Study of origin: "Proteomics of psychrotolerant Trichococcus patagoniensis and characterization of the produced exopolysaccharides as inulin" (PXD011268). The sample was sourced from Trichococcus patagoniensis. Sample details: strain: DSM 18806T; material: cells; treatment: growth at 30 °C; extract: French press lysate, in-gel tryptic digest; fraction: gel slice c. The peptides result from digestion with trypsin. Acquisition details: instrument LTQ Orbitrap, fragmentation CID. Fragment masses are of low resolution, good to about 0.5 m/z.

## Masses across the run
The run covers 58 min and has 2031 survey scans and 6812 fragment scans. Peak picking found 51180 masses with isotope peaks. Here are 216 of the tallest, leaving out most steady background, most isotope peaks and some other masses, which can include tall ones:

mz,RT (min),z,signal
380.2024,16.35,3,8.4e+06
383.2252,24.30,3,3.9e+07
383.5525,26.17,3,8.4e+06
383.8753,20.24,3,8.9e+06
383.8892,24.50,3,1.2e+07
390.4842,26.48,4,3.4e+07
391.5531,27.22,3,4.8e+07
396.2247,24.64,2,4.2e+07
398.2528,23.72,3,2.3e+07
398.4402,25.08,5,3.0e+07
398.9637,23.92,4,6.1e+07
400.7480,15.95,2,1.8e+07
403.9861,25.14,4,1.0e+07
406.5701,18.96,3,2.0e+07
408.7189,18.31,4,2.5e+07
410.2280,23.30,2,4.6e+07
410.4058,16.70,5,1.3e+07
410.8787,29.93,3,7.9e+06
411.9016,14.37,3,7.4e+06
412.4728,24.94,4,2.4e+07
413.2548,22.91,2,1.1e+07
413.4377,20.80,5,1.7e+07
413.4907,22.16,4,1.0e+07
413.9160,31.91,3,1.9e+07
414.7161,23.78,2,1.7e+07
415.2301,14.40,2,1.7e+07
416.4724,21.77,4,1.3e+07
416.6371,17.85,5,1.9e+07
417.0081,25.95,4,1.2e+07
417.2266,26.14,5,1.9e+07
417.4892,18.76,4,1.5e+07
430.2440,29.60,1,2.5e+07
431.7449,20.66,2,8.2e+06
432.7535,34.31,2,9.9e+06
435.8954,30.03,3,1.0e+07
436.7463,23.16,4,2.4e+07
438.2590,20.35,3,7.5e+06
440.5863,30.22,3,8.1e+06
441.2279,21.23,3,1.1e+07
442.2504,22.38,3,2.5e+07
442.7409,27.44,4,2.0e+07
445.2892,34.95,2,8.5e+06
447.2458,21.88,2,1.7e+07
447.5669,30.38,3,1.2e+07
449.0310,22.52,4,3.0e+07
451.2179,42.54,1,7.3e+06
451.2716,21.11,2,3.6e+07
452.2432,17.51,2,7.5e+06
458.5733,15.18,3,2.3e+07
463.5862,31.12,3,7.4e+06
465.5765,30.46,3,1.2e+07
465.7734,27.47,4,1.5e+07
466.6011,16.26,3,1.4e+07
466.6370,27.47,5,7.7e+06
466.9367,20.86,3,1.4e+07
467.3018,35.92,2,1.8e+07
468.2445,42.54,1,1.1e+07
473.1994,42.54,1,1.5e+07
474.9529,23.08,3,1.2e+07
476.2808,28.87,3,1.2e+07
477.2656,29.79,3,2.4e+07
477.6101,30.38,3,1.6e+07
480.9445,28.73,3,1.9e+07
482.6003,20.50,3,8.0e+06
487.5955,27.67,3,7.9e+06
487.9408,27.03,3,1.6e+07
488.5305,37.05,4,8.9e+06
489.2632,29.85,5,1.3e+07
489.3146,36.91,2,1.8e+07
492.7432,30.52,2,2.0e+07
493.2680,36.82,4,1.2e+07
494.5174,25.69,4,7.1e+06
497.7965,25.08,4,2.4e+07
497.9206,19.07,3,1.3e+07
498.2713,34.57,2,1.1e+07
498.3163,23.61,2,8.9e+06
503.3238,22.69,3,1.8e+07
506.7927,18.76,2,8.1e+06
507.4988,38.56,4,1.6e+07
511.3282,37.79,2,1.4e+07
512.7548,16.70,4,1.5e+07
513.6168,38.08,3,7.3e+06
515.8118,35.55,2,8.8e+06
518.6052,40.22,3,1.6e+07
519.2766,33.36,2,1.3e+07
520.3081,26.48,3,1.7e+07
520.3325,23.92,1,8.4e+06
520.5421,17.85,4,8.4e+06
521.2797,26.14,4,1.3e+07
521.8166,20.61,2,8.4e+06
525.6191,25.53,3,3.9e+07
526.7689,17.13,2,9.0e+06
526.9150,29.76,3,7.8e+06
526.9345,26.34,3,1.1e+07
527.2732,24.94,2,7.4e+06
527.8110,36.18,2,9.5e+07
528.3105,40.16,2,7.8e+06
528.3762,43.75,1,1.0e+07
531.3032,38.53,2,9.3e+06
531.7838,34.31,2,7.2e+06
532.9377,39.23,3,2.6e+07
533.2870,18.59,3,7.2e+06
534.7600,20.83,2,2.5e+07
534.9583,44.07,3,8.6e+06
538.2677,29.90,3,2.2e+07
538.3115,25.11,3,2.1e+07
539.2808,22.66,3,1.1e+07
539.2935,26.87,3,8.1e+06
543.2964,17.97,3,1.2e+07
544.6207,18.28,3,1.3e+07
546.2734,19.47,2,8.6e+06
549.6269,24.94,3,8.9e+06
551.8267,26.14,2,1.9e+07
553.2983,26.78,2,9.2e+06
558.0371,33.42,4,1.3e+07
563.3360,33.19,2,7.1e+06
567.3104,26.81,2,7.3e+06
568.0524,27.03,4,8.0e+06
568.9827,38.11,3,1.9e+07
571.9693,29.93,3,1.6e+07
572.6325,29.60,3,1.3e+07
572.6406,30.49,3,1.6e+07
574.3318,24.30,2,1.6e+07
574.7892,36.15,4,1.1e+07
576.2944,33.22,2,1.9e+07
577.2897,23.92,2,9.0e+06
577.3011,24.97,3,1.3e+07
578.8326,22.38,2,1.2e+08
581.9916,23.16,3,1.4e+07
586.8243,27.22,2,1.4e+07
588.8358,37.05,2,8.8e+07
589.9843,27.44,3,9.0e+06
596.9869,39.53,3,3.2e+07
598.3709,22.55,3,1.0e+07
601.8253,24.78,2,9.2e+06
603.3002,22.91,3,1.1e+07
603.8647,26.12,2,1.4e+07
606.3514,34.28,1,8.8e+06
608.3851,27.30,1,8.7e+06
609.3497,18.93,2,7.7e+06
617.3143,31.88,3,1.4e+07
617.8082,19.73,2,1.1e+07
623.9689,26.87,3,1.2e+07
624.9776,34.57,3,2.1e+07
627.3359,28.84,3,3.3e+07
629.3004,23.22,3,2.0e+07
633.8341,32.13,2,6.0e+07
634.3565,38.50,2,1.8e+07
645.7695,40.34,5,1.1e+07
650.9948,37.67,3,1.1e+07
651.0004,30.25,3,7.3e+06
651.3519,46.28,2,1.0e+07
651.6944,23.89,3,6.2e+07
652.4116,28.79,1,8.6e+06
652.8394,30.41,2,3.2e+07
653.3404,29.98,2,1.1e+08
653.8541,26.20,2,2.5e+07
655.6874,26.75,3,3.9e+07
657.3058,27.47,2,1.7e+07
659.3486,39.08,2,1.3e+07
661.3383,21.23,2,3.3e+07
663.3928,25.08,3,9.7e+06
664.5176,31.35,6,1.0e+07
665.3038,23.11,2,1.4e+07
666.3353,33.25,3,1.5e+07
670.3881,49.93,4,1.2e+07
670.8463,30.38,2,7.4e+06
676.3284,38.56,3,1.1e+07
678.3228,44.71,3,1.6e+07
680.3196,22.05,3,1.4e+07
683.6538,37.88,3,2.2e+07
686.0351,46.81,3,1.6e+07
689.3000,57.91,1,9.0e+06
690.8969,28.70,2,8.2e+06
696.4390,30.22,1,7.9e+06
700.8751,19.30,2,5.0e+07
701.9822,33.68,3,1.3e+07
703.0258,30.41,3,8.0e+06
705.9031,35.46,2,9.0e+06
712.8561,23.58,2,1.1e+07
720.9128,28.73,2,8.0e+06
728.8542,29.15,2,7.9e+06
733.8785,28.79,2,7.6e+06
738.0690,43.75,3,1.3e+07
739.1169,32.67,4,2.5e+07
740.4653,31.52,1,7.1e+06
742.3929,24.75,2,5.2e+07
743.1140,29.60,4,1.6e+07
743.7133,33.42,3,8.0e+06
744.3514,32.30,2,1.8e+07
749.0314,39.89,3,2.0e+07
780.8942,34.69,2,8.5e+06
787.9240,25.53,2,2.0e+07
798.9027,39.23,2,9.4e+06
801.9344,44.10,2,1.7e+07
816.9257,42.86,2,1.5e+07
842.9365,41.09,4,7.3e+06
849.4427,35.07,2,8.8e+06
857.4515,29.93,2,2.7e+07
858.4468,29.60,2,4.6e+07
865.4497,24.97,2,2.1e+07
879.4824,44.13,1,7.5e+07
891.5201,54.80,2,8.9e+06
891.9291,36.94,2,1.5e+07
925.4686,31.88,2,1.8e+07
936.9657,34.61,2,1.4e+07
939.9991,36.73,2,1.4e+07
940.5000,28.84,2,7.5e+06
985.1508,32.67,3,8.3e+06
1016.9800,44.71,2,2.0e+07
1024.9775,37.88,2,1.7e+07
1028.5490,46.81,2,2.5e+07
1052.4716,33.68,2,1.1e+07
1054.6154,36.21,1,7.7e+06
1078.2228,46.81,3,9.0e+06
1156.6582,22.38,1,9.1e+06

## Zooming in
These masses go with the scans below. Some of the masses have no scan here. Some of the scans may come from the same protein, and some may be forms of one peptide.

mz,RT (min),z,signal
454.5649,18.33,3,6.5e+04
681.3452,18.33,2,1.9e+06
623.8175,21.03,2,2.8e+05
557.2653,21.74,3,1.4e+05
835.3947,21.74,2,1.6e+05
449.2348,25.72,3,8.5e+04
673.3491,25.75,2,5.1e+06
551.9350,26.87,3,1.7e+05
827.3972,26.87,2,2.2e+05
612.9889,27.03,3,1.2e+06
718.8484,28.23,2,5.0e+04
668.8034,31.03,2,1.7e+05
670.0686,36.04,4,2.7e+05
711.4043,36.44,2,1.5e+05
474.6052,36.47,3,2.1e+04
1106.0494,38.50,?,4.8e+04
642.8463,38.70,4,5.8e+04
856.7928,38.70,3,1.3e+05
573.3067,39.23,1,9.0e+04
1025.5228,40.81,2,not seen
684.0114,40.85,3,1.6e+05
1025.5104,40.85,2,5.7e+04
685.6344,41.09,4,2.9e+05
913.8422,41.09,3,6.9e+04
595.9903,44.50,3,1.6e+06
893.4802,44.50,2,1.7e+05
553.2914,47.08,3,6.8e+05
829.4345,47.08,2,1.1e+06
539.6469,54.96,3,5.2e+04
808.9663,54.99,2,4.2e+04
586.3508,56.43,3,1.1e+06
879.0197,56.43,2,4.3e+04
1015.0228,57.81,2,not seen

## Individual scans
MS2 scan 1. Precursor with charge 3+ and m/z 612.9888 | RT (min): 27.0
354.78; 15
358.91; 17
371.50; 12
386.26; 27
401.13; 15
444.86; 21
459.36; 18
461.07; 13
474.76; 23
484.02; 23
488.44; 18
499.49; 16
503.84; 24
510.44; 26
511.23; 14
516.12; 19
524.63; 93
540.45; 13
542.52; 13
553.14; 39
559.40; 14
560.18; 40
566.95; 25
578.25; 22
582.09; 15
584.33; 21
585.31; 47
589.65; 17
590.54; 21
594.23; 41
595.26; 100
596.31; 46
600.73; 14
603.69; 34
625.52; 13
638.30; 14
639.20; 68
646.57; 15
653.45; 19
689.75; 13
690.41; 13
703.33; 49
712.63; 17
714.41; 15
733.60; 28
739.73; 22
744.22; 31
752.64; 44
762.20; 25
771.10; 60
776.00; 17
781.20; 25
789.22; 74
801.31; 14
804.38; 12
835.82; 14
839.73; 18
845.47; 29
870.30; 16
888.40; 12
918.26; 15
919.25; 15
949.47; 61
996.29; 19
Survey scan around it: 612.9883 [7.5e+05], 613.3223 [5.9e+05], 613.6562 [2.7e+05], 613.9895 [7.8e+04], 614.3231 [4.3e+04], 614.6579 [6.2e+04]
Top candidate: MKEYNVAIVGATGAVGEK (0.90)
Explained peaks: 444.86: y10++; 524.63: b9++; 553.14: b10++; 560.18: y6+; 639.20: b12++; 703.33: b14++; 752.64: b15++; 789.22: y9+ or y16++; 888.40: y10+; 949.47: b8+

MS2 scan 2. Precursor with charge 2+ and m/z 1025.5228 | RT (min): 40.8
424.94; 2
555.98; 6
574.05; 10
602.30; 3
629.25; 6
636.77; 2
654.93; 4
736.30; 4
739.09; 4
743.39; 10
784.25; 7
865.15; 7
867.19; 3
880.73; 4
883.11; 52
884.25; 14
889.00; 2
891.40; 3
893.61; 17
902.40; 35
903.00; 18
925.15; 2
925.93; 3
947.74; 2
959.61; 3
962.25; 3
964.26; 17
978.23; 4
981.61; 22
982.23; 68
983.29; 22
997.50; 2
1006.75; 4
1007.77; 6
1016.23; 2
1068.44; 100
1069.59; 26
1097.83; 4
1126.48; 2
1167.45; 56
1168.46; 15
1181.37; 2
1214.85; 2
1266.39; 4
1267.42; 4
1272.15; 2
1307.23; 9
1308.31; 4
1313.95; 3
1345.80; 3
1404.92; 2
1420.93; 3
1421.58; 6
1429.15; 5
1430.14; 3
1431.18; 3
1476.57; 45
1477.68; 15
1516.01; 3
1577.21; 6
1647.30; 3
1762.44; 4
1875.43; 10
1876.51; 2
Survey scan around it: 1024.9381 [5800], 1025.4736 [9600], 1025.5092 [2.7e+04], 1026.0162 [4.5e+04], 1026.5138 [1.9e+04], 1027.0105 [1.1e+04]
Top candidate: MDPETPLVVPEVNPEDLR (0.90)
Explained peaks: 555.98: b5-H2O+; 574.05: b5+; 629.25: y5+; 743.39: y6+; 784.25: b7+; 865.15: b8-H2O+; 883.11: b8+; 884.25: b8+ isotope; 893.61: y16-H2O++; 902.40: y16++; 964.26: b9-H2O+; 982.23: b9+; 983.29: b9+ isotope; 1068.44: y9+; 1069.59: y9+ isotope; 1167.45: y10+; 1168.46: y10+ isotope; 1266.39: y11+; 1267.42: y11+ isotope; 1307.23: b12+; 1308.31: b12+ isotope; 1421.58: b13+; 1476.57: y13+; 1477.68: y13+ isotope

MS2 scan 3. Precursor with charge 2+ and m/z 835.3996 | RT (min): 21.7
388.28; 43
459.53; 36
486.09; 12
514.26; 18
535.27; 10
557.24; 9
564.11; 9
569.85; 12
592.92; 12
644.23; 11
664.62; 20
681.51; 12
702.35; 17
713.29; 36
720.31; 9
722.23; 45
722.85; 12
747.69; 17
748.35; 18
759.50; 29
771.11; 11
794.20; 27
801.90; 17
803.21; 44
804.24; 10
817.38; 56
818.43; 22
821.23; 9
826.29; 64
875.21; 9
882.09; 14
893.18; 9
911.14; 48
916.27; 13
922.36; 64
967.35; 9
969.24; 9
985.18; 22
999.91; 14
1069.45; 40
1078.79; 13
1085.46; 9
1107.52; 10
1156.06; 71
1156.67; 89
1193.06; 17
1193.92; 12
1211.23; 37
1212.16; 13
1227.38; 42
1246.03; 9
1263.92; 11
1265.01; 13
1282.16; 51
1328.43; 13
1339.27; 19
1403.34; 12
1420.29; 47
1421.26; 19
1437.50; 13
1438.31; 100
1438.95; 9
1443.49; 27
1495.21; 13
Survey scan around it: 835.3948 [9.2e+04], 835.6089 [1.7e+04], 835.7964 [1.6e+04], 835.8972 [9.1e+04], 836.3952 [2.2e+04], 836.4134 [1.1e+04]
Top candidate: LIDTASM[Oxidation]YGNEAGVGR (0.99)
Explained peaks: 388.28: y4+; 486.09: a5+; 514.26: b5+; 535.27: y10++; 664.62: y13++; 702.35: y7+; 720.31: a7+; 722.23: y14++; 748.35: b7+; 826.29: p-H2O++; 893.18: b8-H2O+; 911.14: b8+; 922.36: y9+; 1069.45: y10+; 1156.67: y11+; 1211.23: b11+; 1212.16: b11+ isotope; 1227.38: y12+; 1328.43: y13+; 1339.27: b13+; 1438.31: b14+; 1443.49: y14+

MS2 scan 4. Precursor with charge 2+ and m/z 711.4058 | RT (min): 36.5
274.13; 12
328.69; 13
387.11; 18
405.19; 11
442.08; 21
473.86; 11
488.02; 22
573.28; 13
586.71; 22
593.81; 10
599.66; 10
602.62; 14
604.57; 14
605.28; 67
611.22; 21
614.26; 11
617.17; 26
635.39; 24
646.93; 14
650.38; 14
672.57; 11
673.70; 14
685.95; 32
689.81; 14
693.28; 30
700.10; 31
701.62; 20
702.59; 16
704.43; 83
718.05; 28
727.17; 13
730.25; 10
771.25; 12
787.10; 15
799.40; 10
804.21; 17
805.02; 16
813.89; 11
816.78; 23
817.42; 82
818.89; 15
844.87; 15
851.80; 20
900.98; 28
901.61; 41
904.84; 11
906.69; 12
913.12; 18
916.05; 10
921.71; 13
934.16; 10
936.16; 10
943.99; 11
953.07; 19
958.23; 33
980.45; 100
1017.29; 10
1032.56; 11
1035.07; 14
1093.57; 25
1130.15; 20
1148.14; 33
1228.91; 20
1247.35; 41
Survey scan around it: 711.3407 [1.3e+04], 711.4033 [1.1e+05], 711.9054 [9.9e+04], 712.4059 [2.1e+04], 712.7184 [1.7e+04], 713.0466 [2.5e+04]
Top candidate: ISQLYISETLVR (0.99)
Explained peaks: 274.13: y2+; 387.11: y3+; 442.08: b4+; 488.02: y4+; 605.28: b5+; 611.22: y10++; 617.17: y5+; 700.10: b6-H2O+; 704.43: y6+; 718.05: b6+; 817.42: y7+; 934.16: b8+; 980.45: y8+; 1017.29: b9-H2O+; 1093.57: y9+; 1247.35: b11+

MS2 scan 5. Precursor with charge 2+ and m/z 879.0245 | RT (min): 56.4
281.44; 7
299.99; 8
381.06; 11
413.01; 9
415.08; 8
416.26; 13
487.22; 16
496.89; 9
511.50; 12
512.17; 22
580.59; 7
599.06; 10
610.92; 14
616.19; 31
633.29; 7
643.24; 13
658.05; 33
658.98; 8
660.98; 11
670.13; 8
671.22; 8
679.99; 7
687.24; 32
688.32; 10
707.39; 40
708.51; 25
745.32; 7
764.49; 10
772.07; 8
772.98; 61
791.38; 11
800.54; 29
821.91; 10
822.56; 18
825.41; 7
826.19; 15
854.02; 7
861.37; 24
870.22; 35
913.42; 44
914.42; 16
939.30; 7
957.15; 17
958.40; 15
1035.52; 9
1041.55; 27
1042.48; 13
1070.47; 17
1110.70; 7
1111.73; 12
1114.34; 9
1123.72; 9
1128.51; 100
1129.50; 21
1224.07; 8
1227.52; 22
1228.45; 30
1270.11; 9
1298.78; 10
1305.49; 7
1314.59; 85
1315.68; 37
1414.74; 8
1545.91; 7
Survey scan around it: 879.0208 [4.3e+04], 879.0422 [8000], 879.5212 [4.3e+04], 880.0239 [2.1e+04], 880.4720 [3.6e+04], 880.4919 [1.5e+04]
Top candidate: IVMVSVSQLIAEAIKR (0.99)
Explained peaks: 415.08: a4+; 416.26: y3+; 487.22: y4+; 512.17: b5-H2O+; 616.19: y5+; 658.05: y12++; 687.24: y6+; 688.32: y6+ isotope; 707.39: y13++; 772.98: y14++; 822.56: y15++; 870.22: p-H2O++; 913.42: y8+; 914.42: y8+ isotope; 939.30: b9-H2O+; 1041.55: y9+; 1042.48: y9+ isotope; 1070.47: b10+; 1110.70: y10-H2O+; 1128.51: y10+; 1129.50: y10+ isotope; 1227.52: y11+; 1314.59: y12+; 1315.68: y12+ isotope

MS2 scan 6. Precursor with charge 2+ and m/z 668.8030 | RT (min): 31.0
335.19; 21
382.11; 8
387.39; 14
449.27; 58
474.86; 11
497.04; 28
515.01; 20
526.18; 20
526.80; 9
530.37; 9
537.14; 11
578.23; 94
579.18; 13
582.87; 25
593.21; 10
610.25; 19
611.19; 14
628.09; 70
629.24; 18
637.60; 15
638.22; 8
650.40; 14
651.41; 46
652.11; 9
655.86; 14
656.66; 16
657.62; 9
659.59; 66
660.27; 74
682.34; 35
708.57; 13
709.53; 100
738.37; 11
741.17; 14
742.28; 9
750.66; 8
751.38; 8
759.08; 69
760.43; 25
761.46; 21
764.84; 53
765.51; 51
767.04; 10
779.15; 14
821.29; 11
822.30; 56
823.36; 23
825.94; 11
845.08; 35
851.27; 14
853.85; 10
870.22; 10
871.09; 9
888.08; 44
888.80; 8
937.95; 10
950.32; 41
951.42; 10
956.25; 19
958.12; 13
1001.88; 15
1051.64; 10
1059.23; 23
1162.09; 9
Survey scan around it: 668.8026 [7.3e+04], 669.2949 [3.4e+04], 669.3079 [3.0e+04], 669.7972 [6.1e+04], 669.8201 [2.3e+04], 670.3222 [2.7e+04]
Top candidate: GDLTQLMENC[Carbamidomethyl]R (0.99)
Explained peaks: 335.19: y2+; 449.27: y3+; 515.01: b5+; 526.18: y8++; 578.23: y4+; 579.18: y4+ isotope; 582.87: y9++; 610.25: b6-H2O+; 628.09: b6+; 629.24: b6+ isotope; 659.59: p-H2O++; 709.53: y5+; 759.08: b7+; 822.30: y6+; 823.36: y6+ isotope; 950.32: y7+; 951.42: y7+ isotope

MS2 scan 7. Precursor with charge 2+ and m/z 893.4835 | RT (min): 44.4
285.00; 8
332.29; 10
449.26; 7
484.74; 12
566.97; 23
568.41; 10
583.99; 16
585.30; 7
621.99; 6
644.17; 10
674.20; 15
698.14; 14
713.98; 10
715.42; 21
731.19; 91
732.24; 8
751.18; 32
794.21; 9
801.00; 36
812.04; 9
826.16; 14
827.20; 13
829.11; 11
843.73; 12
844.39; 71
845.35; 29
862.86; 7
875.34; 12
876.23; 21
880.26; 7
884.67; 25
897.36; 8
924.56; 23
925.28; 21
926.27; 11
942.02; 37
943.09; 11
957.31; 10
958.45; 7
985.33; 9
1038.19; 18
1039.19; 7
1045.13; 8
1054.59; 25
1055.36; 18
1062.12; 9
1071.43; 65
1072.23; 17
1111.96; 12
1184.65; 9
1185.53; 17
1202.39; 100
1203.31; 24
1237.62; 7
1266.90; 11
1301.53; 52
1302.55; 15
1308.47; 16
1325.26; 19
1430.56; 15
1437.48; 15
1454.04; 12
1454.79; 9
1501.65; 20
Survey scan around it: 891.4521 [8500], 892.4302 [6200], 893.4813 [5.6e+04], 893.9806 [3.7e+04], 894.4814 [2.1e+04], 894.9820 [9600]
Top candidate: ANVAEVMNIIGNVEGKK (0.99)
Explained peaks: 285.00: b3+; 332.29: y3+; 566.97: b6-NH3+; 583.99: b6+; 674.20: y6+; 698.14: b7-NH3+; 731.19: y7+; 732.24: y7+ isotope; 751.18: y14++; 801.00: y15++; 829.11: b8+; 844.39: y8+; 845.35: y8+ isotope; 925.28: b9-NH3+; 926.27: b9-NH3+ isotope; 942.02: b9+; 943.09: b9+ isotope; 957.31: y9+; 958.45: y9+ isotope; 1071.43: y10+; 1072.23: y10+ isotope; 1185.53: y11-NH3+; 1202.39: y11+; 1203.31: y11+ isotope; 1301.53: y12+; 1302.55: y12+ isotope; 1308.47: b13-NH3+; 1430.56: y13+; 1437.48: b14-NH3+; 1501.65: y14+

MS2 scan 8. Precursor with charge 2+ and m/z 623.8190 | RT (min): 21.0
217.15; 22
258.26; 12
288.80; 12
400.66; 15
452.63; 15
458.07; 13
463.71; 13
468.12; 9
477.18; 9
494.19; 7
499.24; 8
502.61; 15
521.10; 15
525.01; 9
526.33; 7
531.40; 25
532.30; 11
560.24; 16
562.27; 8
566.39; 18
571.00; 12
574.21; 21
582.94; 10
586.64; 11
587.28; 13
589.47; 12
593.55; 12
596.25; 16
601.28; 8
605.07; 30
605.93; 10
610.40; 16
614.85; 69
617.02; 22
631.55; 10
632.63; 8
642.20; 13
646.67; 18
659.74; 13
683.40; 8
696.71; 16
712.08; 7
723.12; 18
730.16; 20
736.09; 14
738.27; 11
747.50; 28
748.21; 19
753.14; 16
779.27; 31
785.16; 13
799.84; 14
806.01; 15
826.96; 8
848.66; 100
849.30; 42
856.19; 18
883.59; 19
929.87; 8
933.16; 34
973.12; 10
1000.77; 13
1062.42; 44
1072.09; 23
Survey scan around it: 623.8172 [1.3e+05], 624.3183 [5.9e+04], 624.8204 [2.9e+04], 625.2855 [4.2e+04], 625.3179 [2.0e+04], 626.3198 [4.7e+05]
Top candidate: ALEDATDSGIVR (0.99)
Explained peaks: 531.40: y5+; 532.30: y5+ isotope; 601.28: b6+; 614.85: p-H2O++; 747.50: y7+; 933.16: y9+; 1062.42: y10+

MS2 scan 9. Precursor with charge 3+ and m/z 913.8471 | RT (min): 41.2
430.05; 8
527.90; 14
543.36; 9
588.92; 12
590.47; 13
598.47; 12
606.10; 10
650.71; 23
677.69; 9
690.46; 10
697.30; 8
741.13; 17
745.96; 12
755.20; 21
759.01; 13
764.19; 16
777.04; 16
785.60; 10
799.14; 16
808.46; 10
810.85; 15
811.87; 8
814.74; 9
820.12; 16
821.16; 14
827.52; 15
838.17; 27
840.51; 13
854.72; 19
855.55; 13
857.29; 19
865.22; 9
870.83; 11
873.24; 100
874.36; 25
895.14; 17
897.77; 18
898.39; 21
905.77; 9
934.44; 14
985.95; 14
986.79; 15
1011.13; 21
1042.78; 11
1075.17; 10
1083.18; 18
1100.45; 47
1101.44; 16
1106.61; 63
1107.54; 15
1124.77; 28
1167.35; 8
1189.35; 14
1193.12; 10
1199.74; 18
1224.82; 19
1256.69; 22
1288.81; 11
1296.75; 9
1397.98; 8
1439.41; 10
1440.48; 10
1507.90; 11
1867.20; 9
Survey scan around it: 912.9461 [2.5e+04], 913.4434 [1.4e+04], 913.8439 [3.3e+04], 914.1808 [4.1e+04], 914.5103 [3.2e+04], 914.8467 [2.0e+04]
Top candidate: INNSVIKELIVTDSINIPADKVSEK (0.99)
Explained peaks: 590.47: y5+; 650.71: y12++; 759.01: y14++; 764.19: b14++; 808.46: y15++; 838.17: y23+++; 865.22: y16++ or b24+++; 873.24: y8+; 874.36: y8+ isotope; 898.39: b8+; 934.44: b17++; 985.95: y18++; 1100.45: y10+; 1101.44: y10+ isotope; 1106.61: y20++; 1189.35: b22++; 1199.74: y22++; 1256.69: y23++

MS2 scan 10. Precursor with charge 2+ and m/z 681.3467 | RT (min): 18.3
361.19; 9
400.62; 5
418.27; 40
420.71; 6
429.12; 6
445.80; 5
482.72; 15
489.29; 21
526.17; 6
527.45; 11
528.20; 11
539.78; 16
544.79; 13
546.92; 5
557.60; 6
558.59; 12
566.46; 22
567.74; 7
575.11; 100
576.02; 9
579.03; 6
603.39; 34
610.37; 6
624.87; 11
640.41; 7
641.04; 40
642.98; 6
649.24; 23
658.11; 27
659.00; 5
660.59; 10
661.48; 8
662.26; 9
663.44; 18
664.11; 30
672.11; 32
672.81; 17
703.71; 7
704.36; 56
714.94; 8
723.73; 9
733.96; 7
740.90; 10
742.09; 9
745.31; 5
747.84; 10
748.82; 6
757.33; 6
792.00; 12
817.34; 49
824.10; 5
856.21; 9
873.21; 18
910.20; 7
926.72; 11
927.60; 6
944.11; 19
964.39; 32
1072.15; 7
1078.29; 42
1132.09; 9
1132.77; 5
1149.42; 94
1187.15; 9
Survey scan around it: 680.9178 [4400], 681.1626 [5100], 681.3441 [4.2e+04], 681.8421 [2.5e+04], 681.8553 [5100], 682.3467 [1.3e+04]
Top candidate: LVANM[Oxidation]ITNAGADR (0.99)
Explained peaks: 361.19: y3+; 418.27: y4+; 482.72: y9++; 489.29: y5+; 528.20: b5-NH3+; 539.78: y10++; 575.11: y11++; 603.39: y6+; 624.87: y12++; 640.41: b6-H2O+; 658.11: b6+; 659.00: b6+ isotope; 672.11: p-H2O++; 704.36: y7+; 817.34: y8+; 856.21: b8-NH3+; 873.21: b8+; 964.39: y9+; 1078.29: y10+; 1149.42: y11+

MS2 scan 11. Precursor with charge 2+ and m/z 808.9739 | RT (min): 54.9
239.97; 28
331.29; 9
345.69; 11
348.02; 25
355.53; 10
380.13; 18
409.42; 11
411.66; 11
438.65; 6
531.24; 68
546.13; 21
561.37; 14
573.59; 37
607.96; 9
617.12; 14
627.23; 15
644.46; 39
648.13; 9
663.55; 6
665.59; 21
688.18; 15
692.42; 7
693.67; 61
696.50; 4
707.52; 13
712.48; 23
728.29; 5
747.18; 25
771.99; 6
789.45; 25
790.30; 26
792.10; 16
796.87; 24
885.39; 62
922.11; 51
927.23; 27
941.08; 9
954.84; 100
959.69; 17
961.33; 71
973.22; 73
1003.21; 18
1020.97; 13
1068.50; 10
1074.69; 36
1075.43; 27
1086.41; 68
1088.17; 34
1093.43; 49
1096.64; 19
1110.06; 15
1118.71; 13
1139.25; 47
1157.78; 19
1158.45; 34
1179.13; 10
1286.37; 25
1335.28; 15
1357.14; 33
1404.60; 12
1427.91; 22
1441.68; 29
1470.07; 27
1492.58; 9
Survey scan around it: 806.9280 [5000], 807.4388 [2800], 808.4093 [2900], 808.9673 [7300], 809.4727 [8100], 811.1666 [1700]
Top candidate: IVM[Oxidation]VSVSQLIAEAIK (0.99)
Explained peaks: 331.29: y3+; 531.24: y5+; 546.13: b5+; 617.12: a6+; 627.23: b6-H2O+ or y6-NH3+; 644.46: y6+; 885.39: y8+; 973.22: b9+; 1068.50: b10-H2O+; 1086.41: b10+; 1158.45: y11+; 1286.37: b12+; 1404.60: y13+

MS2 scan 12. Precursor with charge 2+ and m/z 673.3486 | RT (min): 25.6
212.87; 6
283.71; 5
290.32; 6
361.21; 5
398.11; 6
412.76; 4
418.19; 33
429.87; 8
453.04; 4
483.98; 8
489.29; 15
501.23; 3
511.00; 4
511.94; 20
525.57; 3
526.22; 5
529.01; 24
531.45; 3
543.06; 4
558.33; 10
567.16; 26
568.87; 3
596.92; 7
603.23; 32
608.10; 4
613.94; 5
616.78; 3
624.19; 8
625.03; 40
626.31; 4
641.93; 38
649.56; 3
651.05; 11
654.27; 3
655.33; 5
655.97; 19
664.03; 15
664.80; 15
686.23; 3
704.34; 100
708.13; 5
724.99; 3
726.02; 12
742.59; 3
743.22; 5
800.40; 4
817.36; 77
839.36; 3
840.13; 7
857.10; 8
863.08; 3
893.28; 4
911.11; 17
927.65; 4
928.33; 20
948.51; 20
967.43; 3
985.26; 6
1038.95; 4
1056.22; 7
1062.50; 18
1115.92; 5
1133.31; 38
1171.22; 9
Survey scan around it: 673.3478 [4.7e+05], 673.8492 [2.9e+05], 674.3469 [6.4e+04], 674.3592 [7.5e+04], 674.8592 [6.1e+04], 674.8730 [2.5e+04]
Compared with scan 10, this peptide measures about 16.00 Da lighter. Shared peaks include that scan's y3+, y4+, y5+, y6+, y7+ and y8+. Shifted by that mass, divided by the ion's charge: scan 10's y9+ to 948.51, y10+ to 1062.50, y11+ to 1133.31, y11++ to 567.16, y12++ to 616.78.
Top candidate: LVANMITNAGADR (0.99)
Explained peaks: 361.21: y3+; 398.11: b4+; 418.19: y4+; 489.29: y5+; 501.23: a5+; 529.01: b5+; 558.33: y11-H2O++; 567.16: y11++; 603.23: y6+; 616.78: y12++; 624.19: b6-H2O+; 664.03: p-H2O++; 686.23: y7-H2O+; 704.34: y7+; 743.22: b7+; 800.40: y8-NH3+; 817.36: y8+; 839.36: b8-H2O+; 928.33: b9+; 948.51: y9+; 967.43: b10-H2O+; 1062.50: y10+; 1133.31: y11+

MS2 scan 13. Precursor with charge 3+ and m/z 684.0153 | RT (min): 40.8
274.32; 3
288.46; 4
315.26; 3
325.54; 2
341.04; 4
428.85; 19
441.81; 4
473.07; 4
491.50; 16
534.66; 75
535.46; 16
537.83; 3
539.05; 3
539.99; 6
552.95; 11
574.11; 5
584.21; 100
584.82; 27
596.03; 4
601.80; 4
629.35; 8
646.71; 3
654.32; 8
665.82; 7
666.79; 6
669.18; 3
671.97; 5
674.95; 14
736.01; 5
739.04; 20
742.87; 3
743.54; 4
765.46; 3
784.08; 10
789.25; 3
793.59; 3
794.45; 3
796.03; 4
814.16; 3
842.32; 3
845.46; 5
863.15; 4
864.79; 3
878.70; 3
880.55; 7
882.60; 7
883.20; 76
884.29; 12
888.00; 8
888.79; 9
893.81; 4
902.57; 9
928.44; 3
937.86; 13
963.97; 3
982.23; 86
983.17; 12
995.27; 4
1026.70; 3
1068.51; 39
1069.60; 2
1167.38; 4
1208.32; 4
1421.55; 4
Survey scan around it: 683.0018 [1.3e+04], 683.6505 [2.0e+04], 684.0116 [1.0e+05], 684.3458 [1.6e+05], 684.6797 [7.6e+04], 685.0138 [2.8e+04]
The same neutral mass as scan 2, in a different charge state and at about the same time. Recurring here: that scan's b5+, b7+, b8+, b9+, b13+, y9+, y10+ and y16++.
Top candidate: MDPETPLVVPEVNPEDLR (0.99)
Explained peaks: 473.07: b4+; 491.50: b9++; 534.66: y9++; 574.11: b5+; 584.21: y10++; 654.32: b12++; 739.04: y13++; 784.08: b7+; 789.25: y14++; 842.32: y7+; 883.20: b8+; 884.29: b8+ isotope; 902.57: y16++; 982.23: b9+; 983.17: b9+ isotope; 1068.51: y9+; 1069.60: y9+ isotope; 1167.38: y10+; 1208.32: b11+; 1421.55: b13+

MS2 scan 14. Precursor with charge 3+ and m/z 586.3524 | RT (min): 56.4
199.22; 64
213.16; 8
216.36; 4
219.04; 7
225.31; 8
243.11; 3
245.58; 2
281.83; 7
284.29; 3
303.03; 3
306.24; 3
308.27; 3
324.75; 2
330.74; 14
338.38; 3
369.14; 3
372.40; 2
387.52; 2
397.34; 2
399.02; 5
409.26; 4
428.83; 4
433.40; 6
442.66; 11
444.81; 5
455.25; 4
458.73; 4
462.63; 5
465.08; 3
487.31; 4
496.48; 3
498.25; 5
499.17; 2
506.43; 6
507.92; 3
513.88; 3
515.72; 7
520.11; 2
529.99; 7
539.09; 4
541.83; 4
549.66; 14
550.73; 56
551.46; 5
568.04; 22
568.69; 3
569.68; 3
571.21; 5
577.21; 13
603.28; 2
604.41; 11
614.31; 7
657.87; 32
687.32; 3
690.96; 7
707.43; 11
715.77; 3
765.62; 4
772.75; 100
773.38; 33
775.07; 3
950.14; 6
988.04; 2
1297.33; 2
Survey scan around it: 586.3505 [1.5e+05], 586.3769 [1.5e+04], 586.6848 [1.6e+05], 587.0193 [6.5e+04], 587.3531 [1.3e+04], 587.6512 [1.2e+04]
Same neutral mass as scan 5, in a different charge state and at about the same time. Recurring here: that scan's y4+, y6+, y12++, y13++ and y14++.
Top candidate: IVMVSVSQLIAEAIKR (0.99)
Explained peaks: 213.16: b2+; 487.31: y4+; 614.31: y11++; 657.87: y12++; 687.32: y6+; 707.43: y13++; 772.75: y14++

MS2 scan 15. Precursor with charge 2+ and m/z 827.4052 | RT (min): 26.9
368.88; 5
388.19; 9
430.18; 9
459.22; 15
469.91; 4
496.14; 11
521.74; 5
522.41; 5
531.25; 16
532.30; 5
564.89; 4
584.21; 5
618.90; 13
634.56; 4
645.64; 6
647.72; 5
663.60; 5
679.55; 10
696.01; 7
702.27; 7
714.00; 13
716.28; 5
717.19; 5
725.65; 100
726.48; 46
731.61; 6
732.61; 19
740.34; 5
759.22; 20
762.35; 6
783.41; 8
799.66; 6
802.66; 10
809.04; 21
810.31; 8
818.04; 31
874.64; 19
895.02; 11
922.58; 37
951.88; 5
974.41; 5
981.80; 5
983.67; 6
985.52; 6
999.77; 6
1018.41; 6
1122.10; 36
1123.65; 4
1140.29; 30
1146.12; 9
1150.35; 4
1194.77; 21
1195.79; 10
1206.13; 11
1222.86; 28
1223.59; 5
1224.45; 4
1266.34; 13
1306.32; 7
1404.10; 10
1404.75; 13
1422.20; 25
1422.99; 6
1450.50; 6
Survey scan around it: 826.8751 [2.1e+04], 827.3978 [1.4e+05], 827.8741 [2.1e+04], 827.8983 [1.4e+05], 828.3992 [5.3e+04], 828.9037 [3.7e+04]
Compared with scan 3, the neutral mass is about 15.99 Da lighter. Recurring here: scan 3's y4+, y7+ and y9+. Shifted by that mass: scan 3's b8+ to 895.02, y11+ to 1140.29.
Top candidate: LIDTASMYGNEAGVGR (0.99)
Explained peaks: 388.19: y4+; 459.22: y5+; 496.14: b5-H2O+; 702.27: y7+; 714.00: b7-H2O+ or y14++; 759.22: y8+; 818.04: p-H2O++; 895.02: b8+; 922.58: y9+; 1140.29: y11+; 1266.34: b12+; 1306.32: b13-NH3+

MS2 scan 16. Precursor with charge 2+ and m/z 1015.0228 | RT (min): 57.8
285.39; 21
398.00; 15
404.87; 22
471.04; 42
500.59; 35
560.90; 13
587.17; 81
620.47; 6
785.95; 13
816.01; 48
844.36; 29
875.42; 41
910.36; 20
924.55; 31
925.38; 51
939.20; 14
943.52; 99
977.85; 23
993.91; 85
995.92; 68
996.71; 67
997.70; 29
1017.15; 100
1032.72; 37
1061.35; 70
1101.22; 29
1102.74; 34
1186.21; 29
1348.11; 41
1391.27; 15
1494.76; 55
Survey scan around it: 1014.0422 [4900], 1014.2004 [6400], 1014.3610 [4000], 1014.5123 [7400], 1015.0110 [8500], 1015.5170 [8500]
Top candidate: none found

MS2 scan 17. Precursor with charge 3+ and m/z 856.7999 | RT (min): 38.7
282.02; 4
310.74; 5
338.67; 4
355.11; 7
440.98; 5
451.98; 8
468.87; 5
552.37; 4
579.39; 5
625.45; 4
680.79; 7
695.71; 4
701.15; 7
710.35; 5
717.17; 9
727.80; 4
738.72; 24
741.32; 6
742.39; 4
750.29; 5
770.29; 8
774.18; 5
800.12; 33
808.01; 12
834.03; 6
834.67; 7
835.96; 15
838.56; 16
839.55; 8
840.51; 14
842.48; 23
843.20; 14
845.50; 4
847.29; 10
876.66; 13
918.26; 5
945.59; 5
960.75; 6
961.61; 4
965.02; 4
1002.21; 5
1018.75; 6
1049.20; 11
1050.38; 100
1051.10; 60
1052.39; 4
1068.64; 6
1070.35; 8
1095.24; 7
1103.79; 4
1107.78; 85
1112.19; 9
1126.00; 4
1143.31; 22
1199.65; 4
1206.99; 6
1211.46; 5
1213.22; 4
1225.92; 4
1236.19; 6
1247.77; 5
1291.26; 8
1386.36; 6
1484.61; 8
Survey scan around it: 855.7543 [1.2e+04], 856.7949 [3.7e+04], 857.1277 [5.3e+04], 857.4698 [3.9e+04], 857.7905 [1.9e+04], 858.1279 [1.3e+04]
Top candidate: GLIANPNC[Carbamidomethyl]STIQM[Oxidation]VVALQPIREK (0.90)
Explained peaks: 355.11: b4+; 625.45: y5-NH3+; 738.72: y19+++; 800.12: y21+++; 808.01: b15++; 840.51: b8+; 843.20: b16++; 1002.21: y17++; 1050.38: y18++; 1107.78: y19++; 1143.31: y20++; 1199.65: y21++

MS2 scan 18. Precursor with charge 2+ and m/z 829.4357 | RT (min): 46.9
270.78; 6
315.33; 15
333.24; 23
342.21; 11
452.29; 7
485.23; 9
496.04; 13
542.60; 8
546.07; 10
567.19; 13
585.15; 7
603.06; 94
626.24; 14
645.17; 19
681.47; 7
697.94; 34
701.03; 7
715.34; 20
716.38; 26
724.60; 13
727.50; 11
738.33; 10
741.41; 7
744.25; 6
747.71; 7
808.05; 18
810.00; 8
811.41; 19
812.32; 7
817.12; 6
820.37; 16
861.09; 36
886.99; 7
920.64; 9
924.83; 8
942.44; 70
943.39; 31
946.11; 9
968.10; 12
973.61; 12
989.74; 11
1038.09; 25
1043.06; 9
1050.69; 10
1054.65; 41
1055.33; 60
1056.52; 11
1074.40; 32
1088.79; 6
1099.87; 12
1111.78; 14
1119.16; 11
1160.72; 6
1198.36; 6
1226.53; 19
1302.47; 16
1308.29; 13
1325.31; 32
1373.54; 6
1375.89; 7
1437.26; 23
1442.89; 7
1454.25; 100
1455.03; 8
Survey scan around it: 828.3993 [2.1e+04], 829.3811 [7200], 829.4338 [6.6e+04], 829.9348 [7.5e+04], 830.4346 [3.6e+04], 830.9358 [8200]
Relative to scan 7, the neutral mass is about 128.10 Da lighter. Recurring here: scan 7's b9+. Moved by the same mass: that scan's y6+ to 546.07 (y5+ here), y7+ to 603.06 (y6+ here), y8+ to 716.38 (y7+ here), y10+ to 943.39 (y9+ here), y11+ to 1074.40 (y10+ here).
Top candidate: ANVAEVMNIIGNVEGK (0.99)
Explained peaks: 333.24: y3+; 485.23: b5+; 546.07: y5+; 567.19: b6-NH3+; 585.15: y6-H2O+; 603.06: y6+; 715.34: b7+; 716.38: y7+; 811.41: y8-H2O+ or b8-H2O+; 820.37: p-H2O++; 942.44: b9+; 943.39: y9+; 1055.33: b10+; 1056.52: b10+ isotope; 1074.40: y10+; 1198.36: a12+; 1226.53: b12+; 1302.47: y12+; 1325.31: b13+; 1373.54: y13+

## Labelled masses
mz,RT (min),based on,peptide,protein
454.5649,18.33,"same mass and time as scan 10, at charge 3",LVANM[Oxidation]ITNAGADR,prs
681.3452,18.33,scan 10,LVANM[Oxidation]ITNAGADR,prs
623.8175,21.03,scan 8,ALEDATDSGIVR,Diketogulonate reductase-like aldo/keto reductase (A0A2T5IJY5)
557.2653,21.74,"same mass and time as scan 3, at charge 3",LIDTASM[Oxidation]YGNEAGVGR,Diketogulonate reductase-like aldo/keto reductase (A0A2T5IJY5)
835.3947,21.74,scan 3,LIDTASM[Oxidation]YGNEAGVGR,Diketogulonate reductase-like aldo/keto reductase (A0A2T5IJY5)
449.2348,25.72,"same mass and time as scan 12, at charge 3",LVANMITNAGADR,prs
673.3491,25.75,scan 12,LVANMITNAGADR,prs
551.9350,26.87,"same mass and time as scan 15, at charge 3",LIDTASMYGNEAGVGR,Diketogulonate reductase-like aldo/keto reductase (A0A2T5IJY5)
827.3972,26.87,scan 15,LIDTASMYGNEAGVGR,Diketogulonate reductase-like aldo/keto reductase (A0A2T5IJY5)
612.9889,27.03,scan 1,MKEYNVAIVGATGAVGEK,asd
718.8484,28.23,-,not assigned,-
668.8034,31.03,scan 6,GDLTQLMENC[Carbamidomethyl]R,Diketogulonate reductase-like aldo/keto reductase (A0A2T5IJY5)
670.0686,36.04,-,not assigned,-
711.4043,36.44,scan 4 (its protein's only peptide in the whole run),ISQLYISETLVR,RpiR family transcriptional regulator (A0A2T5IJV9) (rests on one peptide)
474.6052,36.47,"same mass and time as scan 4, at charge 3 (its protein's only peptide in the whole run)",ISQLYISETLVR,RpiR family transcriptional regulator (A0A2T5IJV9) (rests on one peptide)
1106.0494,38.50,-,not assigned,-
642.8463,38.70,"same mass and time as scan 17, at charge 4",GLIANPNC[Carbamidomethyl]STIQM[Oxidation]VVALQPIREK,asd
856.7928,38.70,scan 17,GLIANPNC[Carbamidomethyl]STIQM[Oxidation]VVALQPIREK,asd
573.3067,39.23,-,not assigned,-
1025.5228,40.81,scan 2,MDPETPLVVPEVNPEDLR,asd
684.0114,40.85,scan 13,MDPETPLVVPEVNPEDLR,asd
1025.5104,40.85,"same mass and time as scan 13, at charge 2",MDPETPLVVPEVNPEDLR,asd
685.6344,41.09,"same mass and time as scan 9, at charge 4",INNSVIKELIVTDSINIPADKVSEK,prs
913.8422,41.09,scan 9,INNSVIKELIVTDSINIPADKVSEK,prs
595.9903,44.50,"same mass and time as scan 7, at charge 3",ANVAEVMNIIGNVEGKK,prs
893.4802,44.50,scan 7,ANVAEVMNIIGNVEGKK,prs
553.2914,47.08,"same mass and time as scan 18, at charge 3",ANVAEVMNIIGNVEGK,prs
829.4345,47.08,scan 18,ANVAEVMNIIGNVEGK,prs
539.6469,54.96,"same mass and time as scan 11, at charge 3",IVM[Oxidation]VSVSQLIAEAIK,prs
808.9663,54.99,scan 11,IVM[Oxidation]VSVSQLIAEAIK,prs
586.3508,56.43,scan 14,IVMVSVSQLIAEAIKR,prs
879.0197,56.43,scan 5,IVMVSVSQLIAEAIKR,prs
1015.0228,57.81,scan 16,not assigned,-

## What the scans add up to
- Scans 1, 2, 13 and 17: 3 peptides of Aspartate-semialdehyde dehydrogenase (asd, A0A2T5IRF1). These scans cover residues 2-19, 102-119 and 123-145 of its 346 residues.
- Scans 3, 6, 8 and 15: 3 peptides of Diketogulonate reductase-like aldo/keto reductase (C8U37_11043, A0A2T5IJY5). These scans cover residues 46-61, 129-140 and 150-160 of its 292 residues.
- Scans 5, 7, 9, 10, 11, 12, 14 and 18: 6 peptides of Ribose-phosphate pyrophosphokinase (prs, A0A2T5IPA8). These scans cover residues 117-129, 205-221 and 267-307 of its 326 residues.